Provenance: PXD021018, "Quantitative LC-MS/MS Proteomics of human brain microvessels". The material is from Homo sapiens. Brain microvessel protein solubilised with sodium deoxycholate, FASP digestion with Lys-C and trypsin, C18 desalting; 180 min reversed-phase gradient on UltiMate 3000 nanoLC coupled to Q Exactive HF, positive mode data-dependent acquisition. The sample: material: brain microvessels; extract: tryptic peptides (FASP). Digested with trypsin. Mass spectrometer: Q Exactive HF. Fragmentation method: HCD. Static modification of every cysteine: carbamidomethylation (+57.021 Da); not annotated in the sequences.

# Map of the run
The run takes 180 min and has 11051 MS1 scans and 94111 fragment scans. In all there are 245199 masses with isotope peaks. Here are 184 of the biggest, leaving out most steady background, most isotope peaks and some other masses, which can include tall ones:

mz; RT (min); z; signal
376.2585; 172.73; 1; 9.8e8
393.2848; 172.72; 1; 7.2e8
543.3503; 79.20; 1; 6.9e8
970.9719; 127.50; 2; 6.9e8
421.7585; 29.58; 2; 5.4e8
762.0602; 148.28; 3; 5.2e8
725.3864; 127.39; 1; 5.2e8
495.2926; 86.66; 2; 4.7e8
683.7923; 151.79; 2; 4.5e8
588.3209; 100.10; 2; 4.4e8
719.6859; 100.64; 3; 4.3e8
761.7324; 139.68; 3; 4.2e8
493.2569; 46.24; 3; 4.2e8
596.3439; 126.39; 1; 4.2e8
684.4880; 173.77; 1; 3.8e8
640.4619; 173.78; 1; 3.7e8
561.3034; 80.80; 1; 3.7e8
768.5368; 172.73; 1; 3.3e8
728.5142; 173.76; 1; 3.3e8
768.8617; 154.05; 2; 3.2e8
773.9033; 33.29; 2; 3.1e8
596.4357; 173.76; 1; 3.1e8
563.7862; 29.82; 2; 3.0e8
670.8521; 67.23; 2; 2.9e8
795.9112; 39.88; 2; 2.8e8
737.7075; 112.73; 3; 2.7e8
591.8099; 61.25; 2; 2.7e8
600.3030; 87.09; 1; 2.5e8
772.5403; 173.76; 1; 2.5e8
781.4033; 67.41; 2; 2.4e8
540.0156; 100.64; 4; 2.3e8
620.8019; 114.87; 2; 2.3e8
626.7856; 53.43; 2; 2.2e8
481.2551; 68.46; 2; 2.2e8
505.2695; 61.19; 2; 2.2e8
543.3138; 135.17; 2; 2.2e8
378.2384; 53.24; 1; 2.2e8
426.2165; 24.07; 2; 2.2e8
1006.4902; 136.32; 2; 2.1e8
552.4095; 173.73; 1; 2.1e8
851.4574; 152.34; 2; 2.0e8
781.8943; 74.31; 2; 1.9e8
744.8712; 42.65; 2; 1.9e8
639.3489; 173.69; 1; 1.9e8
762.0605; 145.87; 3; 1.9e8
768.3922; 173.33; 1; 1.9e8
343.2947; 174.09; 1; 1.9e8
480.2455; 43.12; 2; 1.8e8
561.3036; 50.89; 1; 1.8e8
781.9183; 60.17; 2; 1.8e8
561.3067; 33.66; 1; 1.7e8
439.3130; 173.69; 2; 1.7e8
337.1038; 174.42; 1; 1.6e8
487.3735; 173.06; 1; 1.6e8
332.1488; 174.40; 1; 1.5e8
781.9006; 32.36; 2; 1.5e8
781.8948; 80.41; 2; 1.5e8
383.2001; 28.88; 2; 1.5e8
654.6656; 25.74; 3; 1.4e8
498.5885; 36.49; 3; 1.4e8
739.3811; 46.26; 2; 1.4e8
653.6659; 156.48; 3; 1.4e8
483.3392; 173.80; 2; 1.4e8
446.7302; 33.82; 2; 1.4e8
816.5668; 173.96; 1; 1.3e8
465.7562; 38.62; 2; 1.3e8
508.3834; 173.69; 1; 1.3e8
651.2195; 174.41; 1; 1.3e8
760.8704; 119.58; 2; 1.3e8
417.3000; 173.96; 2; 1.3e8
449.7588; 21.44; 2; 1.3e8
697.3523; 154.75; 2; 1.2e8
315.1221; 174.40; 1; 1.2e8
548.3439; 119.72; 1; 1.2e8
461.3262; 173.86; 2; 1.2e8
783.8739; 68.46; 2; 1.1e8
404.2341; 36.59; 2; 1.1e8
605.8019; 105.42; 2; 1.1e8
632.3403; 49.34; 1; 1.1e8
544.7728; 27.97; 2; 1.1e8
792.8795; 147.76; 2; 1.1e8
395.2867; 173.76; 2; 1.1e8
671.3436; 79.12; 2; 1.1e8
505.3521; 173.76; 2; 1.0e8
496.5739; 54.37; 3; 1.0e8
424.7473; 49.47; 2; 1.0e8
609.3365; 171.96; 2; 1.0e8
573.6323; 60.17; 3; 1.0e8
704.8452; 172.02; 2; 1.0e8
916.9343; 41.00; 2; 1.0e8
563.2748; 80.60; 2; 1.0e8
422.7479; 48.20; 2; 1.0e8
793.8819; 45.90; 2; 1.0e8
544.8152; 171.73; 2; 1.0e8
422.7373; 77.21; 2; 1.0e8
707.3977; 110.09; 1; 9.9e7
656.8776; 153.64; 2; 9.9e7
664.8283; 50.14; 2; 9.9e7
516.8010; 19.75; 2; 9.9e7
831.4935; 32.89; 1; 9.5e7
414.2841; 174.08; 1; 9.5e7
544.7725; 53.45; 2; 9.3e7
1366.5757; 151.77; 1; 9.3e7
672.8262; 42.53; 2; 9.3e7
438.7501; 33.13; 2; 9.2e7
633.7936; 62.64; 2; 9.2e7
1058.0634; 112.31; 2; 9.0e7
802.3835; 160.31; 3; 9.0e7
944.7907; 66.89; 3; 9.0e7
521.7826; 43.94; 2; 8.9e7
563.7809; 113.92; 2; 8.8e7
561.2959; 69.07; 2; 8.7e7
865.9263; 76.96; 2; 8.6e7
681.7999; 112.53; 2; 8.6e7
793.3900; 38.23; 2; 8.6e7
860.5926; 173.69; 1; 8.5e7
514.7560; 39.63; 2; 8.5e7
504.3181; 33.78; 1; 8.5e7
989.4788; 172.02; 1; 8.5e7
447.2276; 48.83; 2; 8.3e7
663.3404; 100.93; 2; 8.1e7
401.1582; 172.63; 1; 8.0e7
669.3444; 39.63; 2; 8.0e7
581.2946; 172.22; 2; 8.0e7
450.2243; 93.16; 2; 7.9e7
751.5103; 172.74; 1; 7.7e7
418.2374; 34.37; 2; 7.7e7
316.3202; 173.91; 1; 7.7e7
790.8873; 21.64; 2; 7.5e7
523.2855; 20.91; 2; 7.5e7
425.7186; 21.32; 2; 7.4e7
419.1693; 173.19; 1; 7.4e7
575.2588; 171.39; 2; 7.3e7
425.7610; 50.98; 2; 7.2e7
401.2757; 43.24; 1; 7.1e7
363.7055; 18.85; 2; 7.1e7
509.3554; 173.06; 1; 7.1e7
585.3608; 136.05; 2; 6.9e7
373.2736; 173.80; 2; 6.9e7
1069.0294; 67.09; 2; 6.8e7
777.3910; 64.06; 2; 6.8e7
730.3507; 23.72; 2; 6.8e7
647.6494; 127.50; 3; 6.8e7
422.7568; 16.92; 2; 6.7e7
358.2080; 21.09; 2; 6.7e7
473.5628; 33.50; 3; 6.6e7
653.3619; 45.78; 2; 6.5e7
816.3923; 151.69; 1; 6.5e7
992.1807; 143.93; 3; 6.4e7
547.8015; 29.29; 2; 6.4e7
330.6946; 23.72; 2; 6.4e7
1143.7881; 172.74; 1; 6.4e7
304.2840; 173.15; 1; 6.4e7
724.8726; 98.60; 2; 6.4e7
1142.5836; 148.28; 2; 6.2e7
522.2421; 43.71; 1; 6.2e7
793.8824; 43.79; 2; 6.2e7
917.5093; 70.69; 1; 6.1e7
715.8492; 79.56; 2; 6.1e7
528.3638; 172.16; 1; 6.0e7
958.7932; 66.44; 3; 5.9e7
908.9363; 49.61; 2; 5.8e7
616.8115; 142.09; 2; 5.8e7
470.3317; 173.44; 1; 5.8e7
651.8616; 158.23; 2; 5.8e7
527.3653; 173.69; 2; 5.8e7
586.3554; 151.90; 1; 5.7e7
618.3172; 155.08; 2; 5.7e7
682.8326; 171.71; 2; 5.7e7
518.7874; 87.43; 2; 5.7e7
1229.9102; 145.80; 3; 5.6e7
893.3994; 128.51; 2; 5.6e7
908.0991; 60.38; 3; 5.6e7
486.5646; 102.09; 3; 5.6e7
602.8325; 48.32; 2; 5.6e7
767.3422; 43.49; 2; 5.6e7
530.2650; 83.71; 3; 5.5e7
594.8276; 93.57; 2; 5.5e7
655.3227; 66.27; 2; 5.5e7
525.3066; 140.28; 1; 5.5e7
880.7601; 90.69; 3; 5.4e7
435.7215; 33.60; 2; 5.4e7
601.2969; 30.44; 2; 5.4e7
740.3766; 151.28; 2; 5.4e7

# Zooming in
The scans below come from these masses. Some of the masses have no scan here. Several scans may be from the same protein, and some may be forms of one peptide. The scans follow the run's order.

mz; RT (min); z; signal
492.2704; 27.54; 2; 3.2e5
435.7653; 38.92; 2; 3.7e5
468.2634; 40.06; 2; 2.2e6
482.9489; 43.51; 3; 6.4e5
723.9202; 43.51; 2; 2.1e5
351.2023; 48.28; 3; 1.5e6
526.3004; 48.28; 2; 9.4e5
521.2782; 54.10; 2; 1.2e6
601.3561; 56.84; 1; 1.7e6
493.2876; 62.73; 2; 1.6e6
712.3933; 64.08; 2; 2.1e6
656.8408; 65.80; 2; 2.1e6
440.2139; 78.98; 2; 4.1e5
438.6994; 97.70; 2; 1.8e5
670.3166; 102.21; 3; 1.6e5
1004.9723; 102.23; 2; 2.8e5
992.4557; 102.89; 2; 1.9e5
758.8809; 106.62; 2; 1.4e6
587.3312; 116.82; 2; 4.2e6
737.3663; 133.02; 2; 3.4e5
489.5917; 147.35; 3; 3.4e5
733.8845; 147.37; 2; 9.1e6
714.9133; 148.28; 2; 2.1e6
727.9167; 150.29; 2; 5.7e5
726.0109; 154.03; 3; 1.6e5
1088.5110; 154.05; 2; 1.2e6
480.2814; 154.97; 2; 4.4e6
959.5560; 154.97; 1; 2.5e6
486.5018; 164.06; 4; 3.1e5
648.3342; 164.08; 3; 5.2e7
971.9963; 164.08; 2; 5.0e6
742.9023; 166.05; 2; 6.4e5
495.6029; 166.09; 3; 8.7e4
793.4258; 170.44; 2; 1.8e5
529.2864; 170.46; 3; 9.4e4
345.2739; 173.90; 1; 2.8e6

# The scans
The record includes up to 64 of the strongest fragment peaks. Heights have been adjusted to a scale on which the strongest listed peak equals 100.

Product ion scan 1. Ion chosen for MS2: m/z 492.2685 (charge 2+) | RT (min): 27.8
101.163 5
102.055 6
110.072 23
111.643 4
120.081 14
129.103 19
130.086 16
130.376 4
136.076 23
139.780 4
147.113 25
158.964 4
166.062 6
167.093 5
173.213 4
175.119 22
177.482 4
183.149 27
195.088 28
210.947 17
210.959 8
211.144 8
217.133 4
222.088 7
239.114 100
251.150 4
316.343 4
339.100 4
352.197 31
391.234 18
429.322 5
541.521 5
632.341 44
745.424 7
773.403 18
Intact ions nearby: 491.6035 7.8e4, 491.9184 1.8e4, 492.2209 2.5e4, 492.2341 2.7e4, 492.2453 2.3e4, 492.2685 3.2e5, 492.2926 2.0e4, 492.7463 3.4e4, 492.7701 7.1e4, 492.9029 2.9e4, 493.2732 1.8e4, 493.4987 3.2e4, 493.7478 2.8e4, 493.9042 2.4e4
Proposed sequence: THLNTLER
Estimated probability: 85%
Explained peaks:
ion	m/z
b2	239.11
y5	632.34
b3	352.20
imm H	110.07
y1	175.12
y6	745.42
imm E	102.06
internal HL	251.15

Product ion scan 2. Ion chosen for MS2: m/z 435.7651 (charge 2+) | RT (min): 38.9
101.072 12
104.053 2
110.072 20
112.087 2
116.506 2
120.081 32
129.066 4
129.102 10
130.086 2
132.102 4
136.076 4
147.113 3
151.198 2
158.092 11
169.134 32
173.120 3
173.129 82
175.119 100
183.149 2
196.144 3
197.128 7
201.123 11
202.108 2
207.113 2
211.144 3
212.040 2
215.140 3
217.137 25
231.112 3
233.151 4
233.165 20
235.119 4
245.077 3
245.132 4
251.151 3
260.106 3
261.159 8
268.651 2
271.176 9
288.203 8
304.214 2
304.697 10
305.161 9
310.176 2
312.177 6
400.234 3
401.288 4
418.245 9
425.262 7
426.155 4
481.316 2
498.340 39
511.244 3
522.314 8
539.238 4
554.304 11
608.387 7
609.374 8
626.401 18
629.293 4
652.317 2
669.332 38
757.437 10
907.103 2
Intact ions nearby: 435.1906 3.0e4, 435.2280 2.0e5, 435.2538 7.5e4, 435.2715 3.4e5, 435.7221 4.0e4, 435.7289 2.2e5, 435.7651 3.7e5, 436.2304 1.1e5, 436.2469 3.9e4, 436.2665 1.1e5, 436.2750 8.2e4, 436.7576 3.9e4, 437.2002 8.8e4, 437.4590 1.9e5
Proposed sequence: IMQPILR
Estimated probability: 99%
Explained peaks:
ion	m/z
y1	175.12
y4	498.34
a2	217.14
y5	626.40
imm Q	101.07
y1-NH3	158.09
y6	757.44
y2-NH3	271.18
y2	288.20
y5-NH3	609.37
b2	245.13
y3	401.29
imm M	104.05
imm R-NH3	112.09
y4-NH3	481.32

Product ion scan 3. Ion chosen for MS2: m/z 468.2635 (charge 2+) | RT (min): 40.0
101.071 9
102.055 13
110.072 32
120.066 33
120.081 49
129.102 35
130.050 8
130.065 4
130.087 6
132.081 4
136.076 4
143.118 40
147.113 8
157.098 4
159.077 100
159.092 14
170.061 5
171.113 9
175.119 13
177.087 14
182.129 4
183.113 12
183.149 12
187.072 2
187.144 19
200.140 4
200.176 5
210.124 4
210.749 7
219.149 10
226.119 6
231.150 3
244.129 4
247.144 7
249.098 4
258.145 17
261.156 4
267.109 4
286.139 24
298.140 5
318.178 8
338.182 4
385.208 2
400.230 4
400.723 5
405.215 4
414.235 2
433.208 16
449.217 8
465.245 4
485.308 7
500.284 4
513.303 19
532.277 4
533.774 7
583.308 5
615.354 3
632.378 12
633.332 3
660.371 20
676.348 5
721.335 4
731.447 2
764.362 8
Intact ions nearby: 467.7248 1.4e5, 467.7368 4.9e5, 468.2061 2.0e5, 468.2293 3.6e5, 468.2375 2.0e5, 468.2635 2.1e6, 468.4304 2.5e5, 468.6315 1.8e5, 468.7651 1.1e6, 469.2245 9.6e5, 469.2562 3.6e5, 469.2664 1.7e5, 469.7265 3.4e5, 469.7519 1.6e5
Proposed sequence: KVDAVFVGT
Estimated probability: 98%
Explained peaks:
ion	m/z
y2-H2O	159.08
imm F	120.08
y1	120.07
internal VDA	286.14
b6	660.37
b5	513.30
y3-H2O	258.15
internal DAVF	433.21
y2	177.09
y1-H2O	102.06
a6	632.38
a5	485.31
a2	200.18
y4-H2O	405.22
internal VDAV	385.21
b4	414.24

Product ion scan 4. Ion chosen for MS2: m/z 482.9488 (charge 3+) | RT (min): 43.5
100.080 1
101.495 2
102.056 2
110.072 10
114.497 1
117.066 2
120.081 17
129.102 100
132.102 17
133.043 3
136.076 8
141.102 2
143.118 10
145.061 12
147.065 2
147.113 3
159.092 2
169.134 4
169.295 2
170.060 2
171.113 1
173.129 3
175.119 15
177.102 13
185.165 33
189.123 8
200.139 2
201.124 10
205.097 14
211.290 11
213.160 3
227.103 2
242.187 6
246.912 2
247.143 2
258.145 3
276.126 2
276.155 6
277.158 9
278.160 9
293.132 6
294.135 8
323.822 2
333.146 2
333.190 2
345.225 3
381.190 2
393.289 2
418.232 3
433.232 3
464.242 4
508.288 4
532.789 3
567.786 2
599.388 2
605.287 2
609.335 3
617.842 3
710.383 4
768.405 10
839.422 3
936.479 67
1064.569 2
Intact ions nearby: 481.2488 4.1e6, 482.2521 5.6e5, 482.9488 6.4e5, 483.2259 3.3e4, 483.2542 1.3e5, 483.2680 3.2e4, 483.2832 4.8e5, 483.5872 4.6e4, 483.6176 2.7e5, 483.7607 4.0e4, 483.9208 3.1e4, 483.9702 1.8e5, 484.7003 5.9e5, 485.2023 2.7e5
Proposed sequence: IVGLKPETTYAVR
Estimated probability: 99%
Explained peaks:
ion	m/z
y8	936.48
a2	185.17
y1	175.12
imm Y	136.08
a3	242.19
y6	710.38
y4	508.29
b2	213.16
y11(2+)	617.84
y9(2+)	532.79
y3	345.23
y5	609.34
y7	839.42
y9	1064.57
imm E	102.06

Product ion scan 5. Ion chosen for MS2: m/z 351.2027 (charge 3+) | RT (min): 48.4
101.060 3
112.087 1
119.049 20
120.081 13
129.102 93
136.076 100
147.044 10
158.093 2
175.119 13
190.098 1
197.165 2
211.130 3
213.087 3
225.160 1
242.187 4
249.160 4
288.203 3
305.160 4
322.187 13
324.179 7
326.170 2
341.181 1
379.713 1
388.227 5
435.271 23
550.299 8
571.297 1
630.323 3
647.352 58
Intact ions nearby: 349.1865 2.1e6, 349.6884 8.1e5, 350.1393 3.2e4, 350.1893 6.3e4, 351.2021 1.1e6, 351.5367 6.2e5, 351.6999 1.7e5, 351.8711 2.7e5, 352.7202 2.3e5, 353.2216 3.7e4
Proposed sequence: YLKPDLFR
Estimated probability: 99%
Explained peaks:
ion	m/z
imm Y	136.08
y5	647.35
y3	435.27
y1	175.12
y2	322.19
imm F	120.08
y4	550.30
y5(2+)	324.18
y6(2+)	388.23
a2	249.16
internal LK	242.19
y2-NH3	305.16
y5-NH3	630.32
internal PD	213.09
y1-NH3	158.09
internal PDL	326.17
y6-NH3(2+)	379.71
imm R-NH3	112.09
internal KPD	341.18

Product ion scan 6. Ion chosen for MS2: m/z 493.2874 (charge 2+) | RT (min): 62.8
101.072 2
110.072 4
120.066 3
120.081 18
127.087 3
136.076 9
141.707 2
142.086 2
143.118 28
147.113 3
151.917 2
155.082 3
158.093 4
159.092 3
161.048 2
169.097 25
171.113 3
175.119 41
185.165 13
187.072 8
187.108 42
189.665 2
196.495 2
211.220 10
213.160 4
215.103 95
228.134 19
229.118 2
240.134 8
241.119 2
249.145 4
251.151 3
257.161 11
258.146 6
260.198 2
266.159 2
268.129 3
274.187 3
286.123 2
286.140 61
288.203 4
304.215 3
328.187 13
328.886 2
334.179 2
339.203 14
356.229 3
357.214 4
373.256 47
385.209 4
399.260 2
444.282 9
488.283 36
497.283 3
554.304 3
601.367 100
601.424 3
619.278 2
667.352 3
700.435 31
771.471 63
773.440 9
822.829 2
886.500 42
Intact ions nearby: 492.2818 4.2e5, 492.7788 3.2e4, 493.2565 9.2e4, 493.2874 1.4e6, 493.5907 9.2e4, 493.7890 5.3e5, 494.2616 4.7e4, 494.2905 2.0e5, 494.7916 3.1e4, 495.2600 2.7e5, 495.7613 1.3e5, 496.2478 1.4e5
Proposed sequence: VDAVLDVVR
Estimated probability: 99%
Explained peaks:
ion	m/z
y5	601.37
b2	215.10
y7	771.47
b3	286.14
y3	373.26
y8	886.50
a2	187.11
y1	175.12
y4	488.28
y6	700.44
internal AV-CO	143.12
internal VL-CO	185.17
internal VLD	328.19
y2-NH3	257.16
internal DA	187.07
a3	258.15
a4	357.21
y1-NH3	158.09
internal VL	213.16
b4	385.21
internal AV	171.11
y2	274.19
b3-H2O	268.13
y3-NH3	356.23
internal LD	229.12

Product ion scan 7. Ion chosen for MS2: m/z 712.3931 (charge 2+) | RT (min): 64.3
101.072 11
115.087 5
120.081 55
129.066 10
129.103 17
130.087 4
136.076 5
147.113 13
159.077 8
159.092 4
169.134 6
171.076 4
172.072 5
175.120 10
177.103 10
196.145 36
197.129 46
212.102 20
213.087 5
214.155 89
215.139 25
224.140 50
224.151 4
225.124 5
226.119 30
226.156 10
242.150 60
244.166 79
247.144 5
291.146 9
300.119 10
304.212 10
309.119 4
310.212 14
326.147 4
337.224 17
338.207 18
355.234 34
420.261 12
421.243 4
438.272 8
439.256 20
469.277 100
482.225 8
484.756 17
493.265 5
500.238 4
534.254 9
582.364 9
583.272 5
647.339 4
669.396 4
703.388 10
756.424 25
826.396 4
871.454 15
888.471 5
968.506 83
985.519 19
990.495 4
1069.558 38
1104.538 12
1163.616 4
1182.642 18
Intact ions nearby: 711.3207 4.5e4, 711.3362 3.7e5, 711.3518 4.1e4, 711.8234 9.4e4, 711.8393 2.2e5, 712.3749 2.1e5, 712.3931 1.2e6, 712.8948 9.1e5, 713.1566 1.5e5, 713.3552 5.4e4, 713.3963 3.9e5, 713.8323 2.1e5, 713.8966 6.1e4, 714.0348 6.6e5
Proposed sequence: QLITPDSSLPQPK
Estimated probability: 99%
Explained peaks:
ion	m/z
y4	469.28
a2	214.16
y9	968.51
y2	244.17
b2	242.15
b2-H2O	224.14
internal IT-H2O	197.13
y10	1069.56
b3	355.23
internal PQ	226.12
y7	756.42
internal IT	215.14
b4-NH3	439.26
b3-NH3	338.21
y11	1182.64
y9(2+)	484.76
b3-H2O	337.22
y1-H2O	129.10
y8	871.45
y1	147.11
a1	101.07
precursor-H2O(2+)	703.39
y2-H2O	226.16
internal PDS	300.12
y5	582.36
b4-H2O	438.27
internal PD	213.09
b2-NH3	225.12
y1-NH3	130.09
y6	669.40
internal PDSSL	500.24

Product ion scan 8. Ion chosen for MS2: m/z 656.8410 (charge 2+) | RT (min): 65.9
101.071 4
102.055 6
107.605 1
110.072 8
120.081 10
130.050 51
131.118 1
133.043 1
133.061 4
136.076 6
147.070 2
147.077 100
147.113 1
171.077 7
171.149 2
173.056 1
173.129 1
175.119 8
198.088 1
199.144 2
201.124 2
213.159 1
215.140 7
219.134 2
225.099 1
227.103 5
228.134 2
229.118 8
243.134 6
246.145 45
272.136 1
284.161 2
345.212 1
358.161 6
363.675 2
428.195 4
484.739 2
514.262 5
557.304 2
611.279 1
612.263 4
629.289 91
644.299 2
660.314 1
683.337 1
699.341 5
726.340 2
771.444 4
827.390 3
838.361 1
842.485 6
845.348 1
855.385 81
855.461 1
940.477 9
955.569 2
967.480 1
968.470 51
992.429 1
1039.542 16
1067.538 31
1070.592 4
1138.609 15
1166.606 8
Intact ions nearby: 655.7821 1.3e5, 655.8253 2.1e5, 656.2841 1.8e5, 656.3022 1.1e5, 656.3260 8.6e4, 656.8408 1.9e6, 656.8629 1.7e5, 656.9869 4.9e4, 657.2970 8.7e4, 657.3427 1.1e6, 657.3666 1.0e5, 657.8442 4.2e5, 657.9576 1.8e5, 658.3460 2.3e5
Proposed sequence: RDIEDPEIVVQ
Estimated probability: 99%
Explained peaks:
ion	m/z
y1	147.08
b5	629.29
b7	855.39
y1-NH3	130.05
b8	968.47
y2	246.15
b9	1067.54
a9	1039.54
a10	1138.61
a8	940.48
b10	1166.61
y2-NH3	229.12
internal IE-CO	215.14
imm E	102.06
internal DIE	358.16
internal IE	243.13
internal PE	227.10
b4	514.26
b7(2+)	428.20
b5-NH3	612.26
imm Q	101.07
a7	827.39
b8(2+)	484.74
internal VV-CO	171.15
b6(2+)	363.68
b6	726.34
y2-H2O	228.13
internal VV	199.14
b7-NH3	838.36
y3	345.21
internal IV	213.16
b2	272.14
b5-H2O	611.28

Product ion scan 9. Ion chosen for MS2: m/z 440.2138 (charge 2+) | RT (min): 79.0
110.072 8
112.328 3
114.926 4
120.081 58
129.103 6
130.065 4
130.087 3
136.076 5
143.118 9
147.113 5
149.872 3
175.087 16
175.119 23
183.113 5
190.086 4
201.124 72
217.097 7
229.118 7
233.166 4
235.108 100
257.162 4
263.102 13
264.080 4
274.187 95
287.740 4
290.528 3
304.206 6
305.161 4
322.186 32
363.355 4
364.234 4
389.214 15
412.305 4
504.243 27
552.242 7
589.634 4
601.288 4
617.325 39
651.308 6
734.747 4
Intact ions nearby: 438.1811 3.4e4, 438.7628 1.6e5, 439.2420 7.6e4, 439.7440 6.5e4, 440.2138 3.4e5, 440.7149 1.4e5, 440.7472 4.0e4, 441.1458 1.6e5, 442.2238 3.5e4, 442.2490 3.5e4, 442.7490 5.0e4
Proposed sequence: DFLDDVR
Estimated probability: 99%
Explained peaks:
ion	m/z
a2	235.11
y2	274.19
internal LD-CO	201.12
imm F	120.08
y5	617.33
y4	504.24
y1	175.12
y3	389.21
b2	263.10
internal LD	229.12
y2-NH3	257.16

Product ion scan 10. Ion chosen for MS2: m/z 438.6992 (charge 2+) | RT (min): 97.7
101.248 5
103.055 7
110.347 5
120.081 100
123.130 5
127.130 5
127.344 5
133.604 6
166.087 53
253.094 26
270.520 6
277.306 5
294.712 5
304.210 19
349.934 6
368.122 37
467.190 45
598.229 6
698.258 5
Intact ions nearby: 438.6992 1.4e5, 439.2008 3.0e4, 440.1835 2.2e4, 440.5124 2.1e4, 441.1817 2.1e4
Proposed sequence: DHDVMLF
Estimated probability: 99%
Explained peaks:
ion	m/z
imm F	120.08
y1	166.09
b4	467.19
b3	368.12
b2	253.09
b5	598.23

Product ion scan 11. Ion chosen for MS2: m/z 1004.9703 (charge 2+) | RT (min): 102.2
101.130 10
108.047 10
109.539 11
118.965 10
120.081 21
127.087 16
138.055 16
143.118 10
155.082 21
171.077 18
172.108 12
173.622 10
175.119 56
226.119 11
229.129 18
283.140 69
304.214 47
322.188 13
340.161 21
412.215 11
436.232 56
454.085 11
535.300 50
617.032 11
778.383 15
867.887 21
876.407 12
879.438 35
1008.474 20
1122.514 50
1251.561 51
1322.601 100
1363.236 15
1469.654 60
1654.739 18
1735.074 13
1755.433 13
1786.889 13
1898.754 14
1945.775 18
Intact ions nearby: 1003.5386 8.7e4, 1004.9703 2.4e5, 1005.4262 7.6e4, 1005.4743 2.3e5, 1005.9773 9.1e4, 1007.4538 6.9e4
Proposed sequence: LSGPGQFAENETNEVNFR
Estimated probability: 99%
Explained peaks:
ion	m/z
y11	1322.60
internal PGQ	283.14
y12	1469.65
y1	175.12
y3	436.23
y10	1251.56
y4	535.30
y9	1122.51
y7	879.44
y15-NH3(2+)	867.89
internal GPGQ	340.16
imm F	120.08
internal GP	155.08
y8	1008.47
y14	1654.74
internal GP-CO	127.09
y6	778.38
y2	322.19
y15(2+)	876.41
b5	412.22

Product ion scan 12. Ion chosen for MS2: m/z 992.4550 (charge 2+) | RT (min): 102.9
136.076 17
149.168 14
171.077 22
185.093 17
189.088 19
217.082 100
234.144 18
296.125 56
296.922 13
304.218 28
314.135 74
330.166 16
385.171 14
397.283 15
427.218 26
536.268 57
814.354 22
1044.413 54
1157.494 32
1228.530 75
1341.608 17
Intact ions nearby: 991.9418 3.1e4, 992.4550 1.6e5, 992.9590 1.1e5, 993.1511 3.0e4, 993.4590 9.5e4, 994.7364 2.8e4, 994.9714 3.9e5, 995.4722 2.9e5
Proposed sequence: SEIPSEIAIDDYDSSGASK
Estimated probability: 99%
Explained peaks:
ion	m/z
b2	217.08
y12	1228.53
internal PSE	314.14
y6	536.27
internal PSE-H2O	296.13
y10	1044.41
y11	1157.49
b4	427.22
y8	814.35
a2	189.09
y2	234.14
y13	1341.61
internal PS	185.09
imm Y	136.08
b3	330.17

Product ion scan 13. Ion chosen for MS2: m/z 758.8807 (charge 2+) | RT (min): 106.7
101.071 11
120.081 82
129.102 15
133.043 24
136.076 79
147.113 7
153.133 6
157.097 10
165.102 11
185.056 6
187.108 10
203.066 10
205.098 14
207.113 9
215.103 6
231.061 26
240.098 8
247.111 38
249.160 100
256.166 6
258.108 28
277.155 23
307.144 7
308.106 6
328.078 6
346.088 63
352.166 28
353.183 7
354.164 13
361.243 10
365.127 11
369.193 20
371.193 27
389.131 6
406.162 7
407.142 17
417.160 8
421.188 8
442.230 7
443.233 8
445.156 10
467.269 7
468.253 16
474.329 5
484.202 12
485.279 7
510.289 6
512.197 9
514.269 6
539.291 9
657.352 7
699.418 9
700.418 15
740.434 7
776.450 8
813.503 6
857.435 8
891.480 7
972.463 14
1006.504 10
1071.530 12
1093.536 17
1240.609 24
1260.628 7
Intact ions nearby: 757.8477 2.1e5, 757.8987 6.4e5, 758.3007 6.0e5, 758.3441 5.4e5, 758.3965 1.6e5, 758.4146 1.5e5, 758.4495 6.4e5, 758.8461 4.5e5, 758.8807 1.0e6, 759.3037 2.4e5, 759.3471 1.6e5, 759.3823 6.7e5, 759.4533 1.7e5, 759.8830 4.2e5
Proposed sequence: YIFSDDSSQLTIK
Estimated probability: 99%
Explained peaks:
ion	m/z
a2	249.16
imm F	120.08
imm Y	136.08
y11	1240.61
b2	277.16
y10	1093.54
y1-H2O	129.10
imm Q	101.07
y9	1006.50
y3	361.24
y7	776.45
y1	147.11
y8	891.48
y4	474.33

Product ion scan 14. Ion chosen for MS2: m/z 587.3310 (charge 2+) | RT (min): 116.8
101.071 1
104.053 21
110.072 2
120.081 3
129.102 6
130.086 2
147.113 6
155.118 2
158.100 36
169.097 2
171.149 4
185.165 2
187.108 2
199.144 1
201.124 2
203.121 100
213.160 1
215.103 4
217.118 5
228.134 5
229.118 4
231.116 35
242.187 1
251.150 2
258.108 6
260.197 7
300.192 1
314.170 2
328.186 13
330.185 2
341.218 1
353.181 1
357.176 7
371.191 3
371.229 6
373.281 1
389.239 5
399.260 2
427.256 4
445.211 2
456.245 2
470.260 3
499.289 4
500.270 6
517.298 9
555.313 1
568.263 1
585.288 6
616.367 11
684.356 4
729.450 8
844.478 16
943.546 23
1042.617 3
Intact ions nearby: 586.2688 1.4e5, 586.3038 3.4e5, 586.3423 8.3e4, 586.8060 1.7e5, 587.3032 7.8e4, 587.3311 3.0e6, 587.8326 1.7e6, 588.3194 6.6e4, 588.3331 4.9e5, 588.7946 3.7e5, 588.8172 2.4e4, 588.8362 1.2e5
Proposed sequence: MVVDIVQELK
Estimated probability: 99%
Explained peaks:
ion	m/z
a2	203.12
b2	231.12
y8	943.55
imm M	104.05
y7	844.48
internal VDI	328.19
y5	616.37
y4	517.30
y6	729.45
internal VQE	357.18
y2	260.20
internal QE	258.11
y4-NH3	500.27
y1-H2O	129.10
y3-H2O	371.23
y1	147.11
y3	389.24
internal VQ	228.13
internal VVDI	427.26
y4-H2O	499.29
internal VD	215.10
internal DI	229.12
internal VV-CO	171.15
y9	1042.62
internal IVQE	470.26
internal QEL	371.19
b4	445.21
internal VVD	314.17
y1-NH3	130.09
internal DI-CO	201.12
internal DIVQ	456.25
internal IV-CO	185.17
internal VD-CO	187.11
b3	330.19
imm Q	101.07
internal IV	213.16
internal IVQ	341.22
internal VV	199.14
y2-H2O	242.19
internal QEL-H2O	353.18

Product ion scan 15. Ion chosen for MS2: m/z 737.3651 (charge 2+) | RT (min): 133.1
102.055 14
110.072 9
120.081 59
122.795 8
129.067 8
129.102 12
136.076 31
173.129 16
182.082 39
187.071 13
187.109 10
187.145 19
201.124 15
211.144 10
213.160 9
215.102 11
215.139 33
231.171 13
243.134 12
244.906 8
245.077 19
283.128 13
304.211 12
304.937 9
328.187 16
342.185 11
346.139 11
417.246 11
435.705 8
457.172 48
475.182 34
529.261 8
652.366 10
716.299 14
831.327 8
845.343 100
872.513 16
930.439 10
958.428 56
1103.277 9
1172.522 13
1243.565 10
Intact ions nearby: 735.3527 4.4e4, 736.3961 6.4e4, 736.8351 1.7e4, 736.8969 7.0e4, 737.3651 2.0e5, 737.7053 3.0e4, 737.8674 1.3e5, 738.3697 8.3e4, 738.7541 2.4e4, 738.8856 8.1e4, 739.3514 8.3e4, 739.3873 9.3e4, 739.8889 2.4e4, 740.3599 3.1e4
Proposed sequence: GHYTEGAELVDAVL
Estimated probability: 90%
Explained peaks:
ion	m/z
b8	845.34
b9	958.43
imm Y	136.08
internal LVD	328.19
imm E	102.06
b7	716.30
b11	1172.52
y2	231.17
b12	1243.57
imm H	110.07
y2-H2O	213.16

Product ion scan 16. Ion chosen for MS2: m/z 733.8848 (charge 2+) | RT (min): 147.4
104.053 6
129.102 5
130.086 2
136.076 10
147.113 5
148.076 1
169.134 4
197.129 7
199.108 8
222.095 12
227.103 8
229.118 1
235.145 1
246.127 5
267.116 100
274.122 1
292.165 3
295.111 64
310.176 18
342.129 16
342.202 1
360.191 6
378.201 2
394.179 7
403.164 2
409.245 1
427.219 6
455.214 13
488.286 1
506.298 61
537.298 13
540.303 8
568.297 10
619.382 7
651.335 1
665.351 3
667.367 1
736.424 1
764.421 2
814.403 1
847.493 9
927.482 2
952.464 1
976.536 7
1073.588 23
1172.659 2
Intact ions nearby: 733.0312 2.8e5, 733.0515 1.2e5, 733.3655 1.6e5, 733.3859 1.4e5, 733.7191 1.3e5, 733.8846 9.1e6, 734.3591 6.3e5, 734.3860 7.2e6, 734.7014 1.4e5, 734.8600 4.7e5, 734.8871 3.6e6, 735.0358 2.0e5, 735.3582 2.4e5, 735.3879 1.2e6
Proposed sequence: MYVPEDLLPVYK
Estimated probability: 99%
Explained peaks:
ion	m/z
a2	267.12
b2	295.11
y4	506.30
y9	1073.59
y2	310.18
internal PED	342.13
y9(2+)	537.30
internal PEDL	455.21
internal PEDLL	568.30
imm Y	136.08
y7	847.49
internal PE-CO	199.11
internal PE	227.10
internal VP	197.13
y8	976.54
y5	619.38
b3	394.18
imm M	104.05
internal YVP	360.19
y1	147.11
y1-H2O	129.10
internal VP-CO	169.13
internal PEDLLP	665.35
y2-H2O	292.17
y1-NH3	130.09
y10	1172.66
y3	409.25
internal DLL	342.20
y4-H2O	488.29
internal DL	229.12

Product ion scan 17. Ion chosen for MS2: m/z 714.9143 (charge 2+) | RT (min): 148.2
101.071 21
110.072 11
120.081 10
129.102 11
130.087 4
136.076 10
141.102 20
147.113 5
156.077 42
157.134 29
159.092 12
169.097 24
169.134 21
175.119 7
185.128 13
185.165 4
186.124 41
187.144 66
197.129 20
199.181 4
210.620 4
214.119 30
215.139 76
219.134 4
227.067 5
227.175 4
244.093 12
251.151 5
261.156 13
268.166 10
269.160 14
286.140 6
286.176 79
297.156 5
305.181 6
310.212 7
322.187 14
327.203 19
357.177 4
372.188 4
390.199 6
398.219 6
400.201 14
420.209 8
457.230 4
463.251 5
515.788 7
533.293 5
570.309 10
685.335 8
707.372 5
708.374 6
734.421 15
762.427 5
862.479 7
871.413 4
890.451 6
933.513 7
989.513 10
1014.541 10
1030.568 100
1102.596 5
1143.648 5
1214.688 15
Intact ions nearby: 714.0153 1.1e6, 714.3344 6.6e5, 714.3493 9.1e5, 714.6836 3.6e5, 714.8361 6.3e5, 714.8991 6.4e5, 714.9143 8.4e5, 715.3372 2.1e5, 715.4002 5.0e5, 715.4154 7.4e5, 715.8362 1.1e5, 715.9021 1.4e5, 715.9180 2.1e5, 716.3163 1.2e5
Proposed sequence: TIALPAQGLIEFR
Estimated probability: 99%
Explained peaks:
ion	m/z
y9	1030.57
b3	286.18
b2	215.14
a2	187.14
internal IA-CO	157.13
internal PA	169.10
imm Q	101.07
b2-H2O	197.13
internal PA-CO	141.10
y6	734.42
y11	1214.69
y2	322.19
internal IA	185.13
b3-H2O	268.17
imm F	120.08
y8	933.51
y7	862.48
y1	175.12
y9(2+)	515.79
internal IEF	390.20
y10	1143.65
internal PAQ	297.16
internal LI-CO	199.18
internal LI	227.18

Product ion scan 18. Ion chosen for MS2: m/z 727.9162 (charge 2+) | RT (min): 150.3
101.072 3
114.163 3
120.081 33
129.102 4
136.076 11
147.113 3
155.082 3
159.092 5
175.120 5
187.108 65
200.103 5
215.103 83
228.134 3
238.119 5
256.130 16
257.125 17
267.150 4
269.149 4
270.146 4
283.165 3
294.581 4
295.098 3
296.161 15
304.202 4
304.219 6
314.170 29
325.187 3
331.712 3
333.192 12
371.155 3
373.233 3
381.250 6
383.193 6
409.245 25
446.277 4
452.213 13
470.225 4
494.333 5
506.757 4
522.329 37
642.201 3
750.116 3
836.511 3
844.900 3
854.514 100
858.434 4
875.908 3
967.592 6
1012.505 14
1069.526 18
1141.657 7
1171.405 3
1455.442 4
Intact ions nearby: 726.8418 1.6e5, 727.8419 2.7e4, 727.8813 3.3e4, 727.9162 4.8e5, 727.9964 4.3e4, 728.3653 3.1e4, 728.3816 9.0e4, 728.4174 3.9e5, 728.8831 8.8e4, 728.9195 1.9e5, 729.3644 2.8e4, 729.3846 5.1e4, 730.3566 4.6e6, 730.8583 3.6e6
Proposed sequence: DVVSSLPPTIIWK
Estimated probability: 99%
Explained peaks:
ion	m/z
y7	854.51
b2	215.10
a2	187.11
internal PPTII	522.33
b3	314.17
internal LPPT	409.25
b3-H2O	296.16
y2	333.19
y10	1141.66
y8	967.59
b4-H2O	383.19
imm W	159.09
b5-H2O	470.23
y1-H2O	129.10
y3	446.28
y1	147.11
y7-H2O	836.51

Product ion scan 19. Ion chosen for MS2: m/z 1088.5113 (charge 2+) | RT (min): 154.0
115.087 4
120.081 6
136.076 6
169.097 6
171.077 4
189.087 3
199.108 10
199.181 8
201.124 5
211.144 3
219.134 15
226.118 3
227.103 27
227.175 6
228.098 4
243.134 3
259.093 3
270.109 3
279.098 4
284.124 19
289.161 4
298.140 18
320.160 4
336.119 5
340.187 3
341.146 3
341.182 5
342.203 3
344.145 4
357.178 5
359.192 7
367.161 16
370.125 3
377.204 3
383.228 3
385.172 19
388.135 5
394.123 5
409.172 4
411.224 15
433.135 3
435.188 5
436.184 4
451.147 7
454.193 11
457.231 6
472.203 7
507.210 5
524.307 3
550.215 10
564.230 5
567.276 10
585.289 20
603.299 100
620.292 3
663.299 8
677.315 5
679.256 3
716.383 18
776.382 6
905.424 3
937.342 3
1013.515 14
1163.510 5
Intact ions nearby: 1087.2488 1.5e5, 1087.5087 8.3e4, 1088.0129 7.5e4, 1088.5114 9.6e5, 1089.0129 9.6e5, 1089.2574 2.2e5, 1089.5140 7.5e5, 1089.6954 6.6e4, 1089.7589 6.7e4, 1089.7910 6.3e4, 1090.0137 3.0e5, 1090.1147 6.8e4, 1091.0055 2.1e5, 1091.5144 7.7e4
Proposed sequence: LIDDYGVEEEPAELPEGTSL
Estimated probability: 99%
Explained peaks:
ion	m/z
y6	603.30
internal EP	227.10
y6-H2O	585.29
internal PEGT	385.17
internal PEG	284.12
y7	716.38
internal EPA	298.14
internal PAEL	411.22
y2	219.13
y10	1013.52
internal EP-CO	199.11
a2	199.18
internal PEGTS	472.20
y4-H2O	359.19
internal DDYG	451.15
b4	457.23
imm Y	136.08
b7	776.38
b2	227.18
internal PA	169.10
b10	1163.51
internal IDDY	507.21
internal DDY	394.12
internal DYG	336.12
internal DYGV	435.19
b6	677.32
internal EEE	388.14
y2-H2O	201.12
internal DY	279.10
internal TS-H2O	171.08
internal YGV	320.16
internal IDD	344.15
internal EE	259.09
internal TS	189.09
b3	342.20
internal EL	243.13
internal LP	211.14
b5	620.29
internal ELP	340.19
internal EEE-H2O	370.13
b8	905.42
y4	377.20

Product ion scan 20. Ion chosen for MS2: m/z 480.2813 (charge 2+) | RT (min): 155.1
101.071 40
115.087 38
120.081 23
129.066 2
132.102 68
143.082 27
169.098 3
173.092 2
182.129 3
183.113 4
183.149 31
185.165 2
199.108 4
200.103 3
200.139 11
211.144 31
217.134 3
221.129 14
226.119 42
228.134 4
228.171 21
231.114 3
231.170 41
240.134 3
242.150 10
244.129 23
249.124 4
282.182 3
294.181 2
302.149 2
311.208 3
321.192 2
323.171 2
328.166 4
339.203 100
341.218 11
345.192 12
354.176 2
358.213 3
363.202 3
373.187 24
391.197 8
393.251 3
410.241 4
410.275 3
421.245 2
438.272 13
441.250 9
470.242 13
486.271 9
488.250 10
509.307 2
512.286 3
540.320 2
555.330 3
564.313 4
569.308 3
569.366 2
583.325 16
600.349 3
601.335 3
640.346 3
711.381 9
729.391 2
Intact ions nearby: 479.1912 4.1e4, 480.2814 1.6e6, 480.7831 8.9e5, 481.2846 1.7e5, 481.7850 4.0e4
Proposed sequence: AATFPLQVL
Estimated probability: 99%
Explained peaks:
ion	m/z
internal PLQ	339.20
y1	132.10
b3-H2O	226.12
y2	231.17
imm Q	101.07
a2	115.09
internal PL	211.14
internal PL-CO	183.15
b2	143.08
b4-H2O	373.19
b3	244.13
imm F	120.08
b6-H2O	583.33
internal TF-CO	221.13
b5-H2O	470.24
internal PLQV	438.27
internal QV-CO	200.14
y3-H2O	341.22
b5	488.25
internal LQ	242.15
b7-H2O	711.38
internal FPLQ	486.27
b4	391.20
internal QV	228.13
internal TF	249.12
internal TF-H2O	231.11
a4	363.20
internal FPL	358.21
b6	601.34
y5	569.37
b7	729.39
internal AT	173.09

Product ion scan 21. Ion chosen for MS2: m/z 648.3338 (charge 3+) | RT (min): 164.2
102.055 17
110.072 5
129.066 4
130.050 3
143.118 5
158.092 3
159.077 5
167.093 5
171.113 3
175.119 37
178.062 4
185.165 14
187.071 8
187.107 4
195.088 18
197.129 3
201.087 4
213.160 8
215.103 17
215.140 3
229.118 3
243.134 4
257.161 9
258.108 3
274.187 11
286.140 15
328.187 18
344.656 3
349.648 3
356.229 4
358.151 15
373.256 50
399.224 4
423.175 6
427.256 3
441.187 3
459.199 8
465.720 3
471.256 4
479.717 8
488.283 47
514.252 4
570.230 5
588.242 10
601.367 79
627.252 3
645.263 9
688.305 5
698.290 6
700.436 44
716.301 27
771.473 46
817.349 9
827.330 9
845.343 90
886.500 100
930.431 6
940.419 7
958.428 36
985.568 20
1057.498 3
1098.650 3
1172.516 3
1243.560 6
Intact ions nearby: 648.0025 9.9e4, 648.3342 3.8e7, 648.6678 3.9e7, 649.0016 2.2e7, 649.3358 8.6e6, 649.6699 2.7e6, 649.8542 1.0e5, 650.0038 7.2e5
Against scan 15, the neutral mass is about 469.26 Da heavier. The peaks in common include that scan's b7, b8, b9, b11 and b12. Moved by the same mass: that scan's y2 to 700.44 (y6 here).
Proposed sequence: GHYTEGAELVDAVLDVVR
Estimated probability: 99%
Explained peaks:
ion	m/z
y8	886.50
b8	845.34
y5	601.37
y3	373.26
y4	488.28
y7	771.47
y6	700.44
y1	175.12
b9	958.43
b7	716.30
y9	985.57
b2	195.09
internal LVD	328.19
imm E	102.06
internal VD	215.10
b3	358.15
internal VDA	286.14
internal LV-CO	185.17
y2	274.19
b5	588.24
b8-H2O	827.33
b6	645.26
y2-NH3	257.16
a8	817.35
internal EG	187.07
b9(2+)	479.72
b4	459.20
internal LV	213.16
b9-H2O	940.42
b12	1243.56
b8(2+)	423.18
b7-H2O	698.29
a9	930.43
b5-H2O	570.23
internal AV-CO	143.12
a2	167.09
internal EG-CO	159.08
a7	688.31
imm H	110.07
internal VD-CO	187.11
y4-NH3	471.26
internal LVDA	399.22
internal EL	243.13
y3-NH3	356.23
internal AE	201.09
internal GA	129.07
internal EGA	258.11
internal EL-CO	215.14
y1-NH3	158.09
internal AV	171.11
b7-H2O(2+)	349.65
internal LD	229.12
b11	1172.52
b10	1057.50
y10	1098.65
b4-H2O	441.19
internal VLDV	427.26
b6-H2O	627.25

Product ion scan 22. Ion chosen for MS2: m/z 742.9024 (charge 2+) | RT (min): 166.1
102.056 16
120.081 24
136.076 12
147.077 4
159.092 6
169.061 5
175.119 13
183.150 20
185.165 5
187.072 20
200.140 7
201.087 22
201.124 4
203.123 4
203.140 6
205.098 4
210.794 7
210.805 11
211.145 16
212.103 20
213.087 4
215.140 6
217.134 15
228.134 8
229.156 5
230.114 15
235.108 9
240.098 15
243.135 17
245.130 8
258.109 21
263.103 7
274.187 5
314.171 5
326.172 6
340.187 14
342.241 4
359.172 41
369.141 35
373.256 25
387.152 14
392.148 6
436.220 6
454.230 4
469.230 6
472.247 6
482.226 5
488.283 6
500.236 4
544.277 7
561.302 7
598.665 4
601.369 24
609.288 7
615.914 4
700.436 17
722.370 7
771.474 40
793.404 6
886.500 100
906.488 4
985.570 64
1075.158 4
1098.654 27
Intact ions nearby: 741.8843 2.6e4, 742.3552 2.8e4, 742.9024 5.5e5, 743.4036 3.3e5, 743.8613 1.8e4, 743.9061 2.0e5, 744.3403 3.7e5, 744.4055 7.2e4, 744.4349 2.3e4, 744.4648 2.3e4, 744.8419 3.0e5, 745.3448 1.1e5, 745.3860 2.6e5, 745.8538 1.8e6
Relative to scan 21, the neutral mass is about 458.19 Da lighter. Recurring here: that scan's y3, y4, y5, y6, y7, y8, y9 and y10. Shifted by that mass: scan 21's b6 to 187.07 (b2 here), b7 to 258.11 (b3 here), b8 to 387.15 (b4 here), b9 to 500.24 (b5 here).
Proposed sequence: EGAELVDAVLDVVR
Estimated probability: 99%
Explained peaks:
ion	m/z
y8	886.50
y9	985.57
y7	771.47
b4-H2O	369.14
y10	1098.65
y3	373.26
y5	601.37
internal AE	201.09
b3	258.11
b2	187.07
internal EL	243.14
y6	700.44
a1	102.06
a3	230.11
b3-H2O	240.10
b4	387.15
y1	175.12
y4	488.28
internal EL-CO	215.14
internal AEL	314.17
b5-H2O	482.23
b2-H2O	169.06
y2	274.19
b5	500.24

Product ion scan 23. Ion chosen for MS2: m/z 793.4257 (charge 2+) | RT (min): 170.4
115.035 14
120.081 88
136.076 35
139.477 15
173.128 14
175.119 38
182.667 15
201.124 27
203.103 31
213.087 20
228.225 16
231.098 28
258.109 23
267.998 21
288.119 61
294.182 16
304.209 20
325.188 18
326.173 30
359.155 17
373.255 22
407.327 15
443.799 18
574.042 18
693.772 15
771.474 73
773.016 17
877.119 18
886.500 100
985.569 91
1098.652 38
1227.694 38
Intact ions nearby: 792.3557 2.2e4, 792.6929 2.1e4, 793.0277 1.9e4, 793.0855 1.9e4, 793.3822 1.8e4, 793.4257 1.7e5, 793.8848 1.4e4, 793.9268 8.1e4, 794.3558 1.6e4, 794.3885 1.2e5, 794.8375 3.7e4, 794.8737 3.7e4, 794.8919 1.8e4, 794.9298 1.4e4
Relative to scan 22, this peptide measures about 101.05 Da heavier. The peaks in common include scan 22's y1, y3, y7, y8, y9 and y10. Shifted by that mass: scan 22's b2 to 288.12 (b3 here), b3 to 359.16 (b4 here).
Proposed sequence: TEGAELVDAVLDVVR
Estimated probability: 99%
Explained peaks:
ion	m/z
y8	886.50
y9	985.57
y7	771.47
b3	288.12
y11	1227.69
y1	175.12
y10	1098.65
a2	203.10
b2	231.10
internal EGA	258.11
y3	373.26
b2-H2O	213.09
b4	359.16

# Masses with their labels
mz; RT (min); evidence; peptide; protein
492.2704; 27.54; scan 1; THLNTLER; MYO9A
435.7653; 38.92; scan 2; IMQPILR; ITPR1 (or a close relative)
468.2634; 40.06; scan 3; KVDAVFVGT; PDXK
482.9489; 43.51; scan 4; IVGLKPETTYAVR; NCAM1
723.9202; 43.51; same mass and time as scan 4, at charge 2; IVGLKPETTYAVR; NCAM1
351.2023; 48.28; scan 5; YLKPDLFR; SLC6A12
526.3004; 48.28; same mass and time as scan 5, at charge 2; YLKPDLFR; SLC6A12
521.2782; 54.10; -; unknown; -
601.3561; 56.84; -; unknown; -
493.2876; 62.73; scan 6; VDAVLDVVR; TUBB4A (or a close relative)
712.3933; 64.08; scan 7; QLITPDSSLPQPK; SLC6A12
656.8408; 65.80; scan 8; RDIEDPEIVVQ; PDXK
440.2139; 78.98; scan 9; DFLDDVR; SEC11A
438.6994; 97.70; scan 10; DHDVMLF; USP7
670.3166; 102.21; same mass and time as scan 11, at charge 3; LSGPGQFAENETNEVNFR; ELOC
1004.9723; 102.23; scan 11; LSGPGQFAENETNEVNFR; ELOC
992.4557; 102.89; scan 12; SEIPSEIAIDDYDSSGASK; ITPR1
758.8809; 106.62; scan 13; YIFSDDSSQLTIK; NCAM1
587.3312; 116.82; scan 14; MVVDIVQELK; PDXK
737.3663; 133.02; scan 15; GHYTEGAELVDAVL; TUBB4A (or a close relative)
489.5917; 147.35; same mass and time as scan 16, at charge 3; MYVPEDLLPVYK; PDXK
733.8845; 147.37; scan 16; MYVPEDLLPVYK; PDXK
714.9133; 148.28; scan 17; TIALPAQGLIEFR; PURA (or a close relative)
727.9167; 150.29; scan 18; DVVSSLPPTIIWK; NCAM1
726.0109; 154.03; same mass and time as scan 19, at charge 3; LIDDYGVEEEPAELPEGTSL; PURA
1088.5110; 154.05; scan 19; LIDDYGVEEEPAELPEGTSL; PURA
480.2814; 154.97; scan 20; AATFPLQVL; PDXK
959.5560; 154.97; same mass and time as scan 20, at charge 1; AATFPLQVL; PDXK
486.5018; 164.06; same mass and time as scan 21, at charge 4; GHYTEGAELVDAVLDVVR; TUBB4A (or a close relative)
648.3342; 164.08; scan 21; GHYTEGAELVDAVLDVVR; TUBB4A (or a close relative)
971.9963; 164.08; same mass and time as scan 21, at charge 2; GHYTEGAELVDAVLDVVR; TUBB4A (or a close relative)
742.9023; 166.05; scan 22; EGAELVDAVLDVVR; TUBB4A (or a close relative)
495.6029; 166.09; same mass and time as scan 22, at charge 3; EGAELVDAVLDVVR; TUBB4A (or a close relative)
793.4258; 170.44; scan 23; TEGAELVDAVLDVVR; TUBB4A (or a close relative)
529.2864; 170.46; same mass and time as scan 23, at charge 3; TEGAELVDAVLDVVR; TUBB4A (or a close relative)
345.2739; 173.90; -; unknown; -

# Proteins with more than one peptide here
- Scans 2 and 12: 2 peptides of Inositol 1,4,5-trisphosphate-gated calcium channel ITPR1 (ITPR1, Q14643). These scans cover residues 809-827 and 1973-1979 of its 2758 residues. 1 of the peptides could also come from a close relative.
- Scans 3, 8, 14, 16 and 20: 5 peptides of Pyridoxal kinase (PDXK, O00764). These scans cover residues 23-31, 93-102, 126-137, 225-233 and 298-308 of its 312 residues.
- Scans 4, 13 and 18: 3 peptides of Neural cell adhesion molecule 1 (NCAM1, P13591). These scans cover residues 140-152, 263-275 and 573-585 of its 858 residues.
- Scans 5 and 7: 2 peptides of Sodium- and chloride-dependent betaine transporter (SLC6A12, P48065). These scans cover residues 270-277 and 571-583 of its 614 residues.
- Scans 6, 15, 21, 22 and 23: 5 peptides of Tubulin beta-4A chain (TUBB4A, P04350). These scans cover residues 104-121 of its 444 residues. Each could also come from a close relative.
- Scans 17 and 19: 2 peptides of Transcriptional activator protein Pur-alpha (PURA, Q00577). These scans cover residues 187-199 and 205-224 of its 322 residues. 1 of the peptides could also come from a close relative.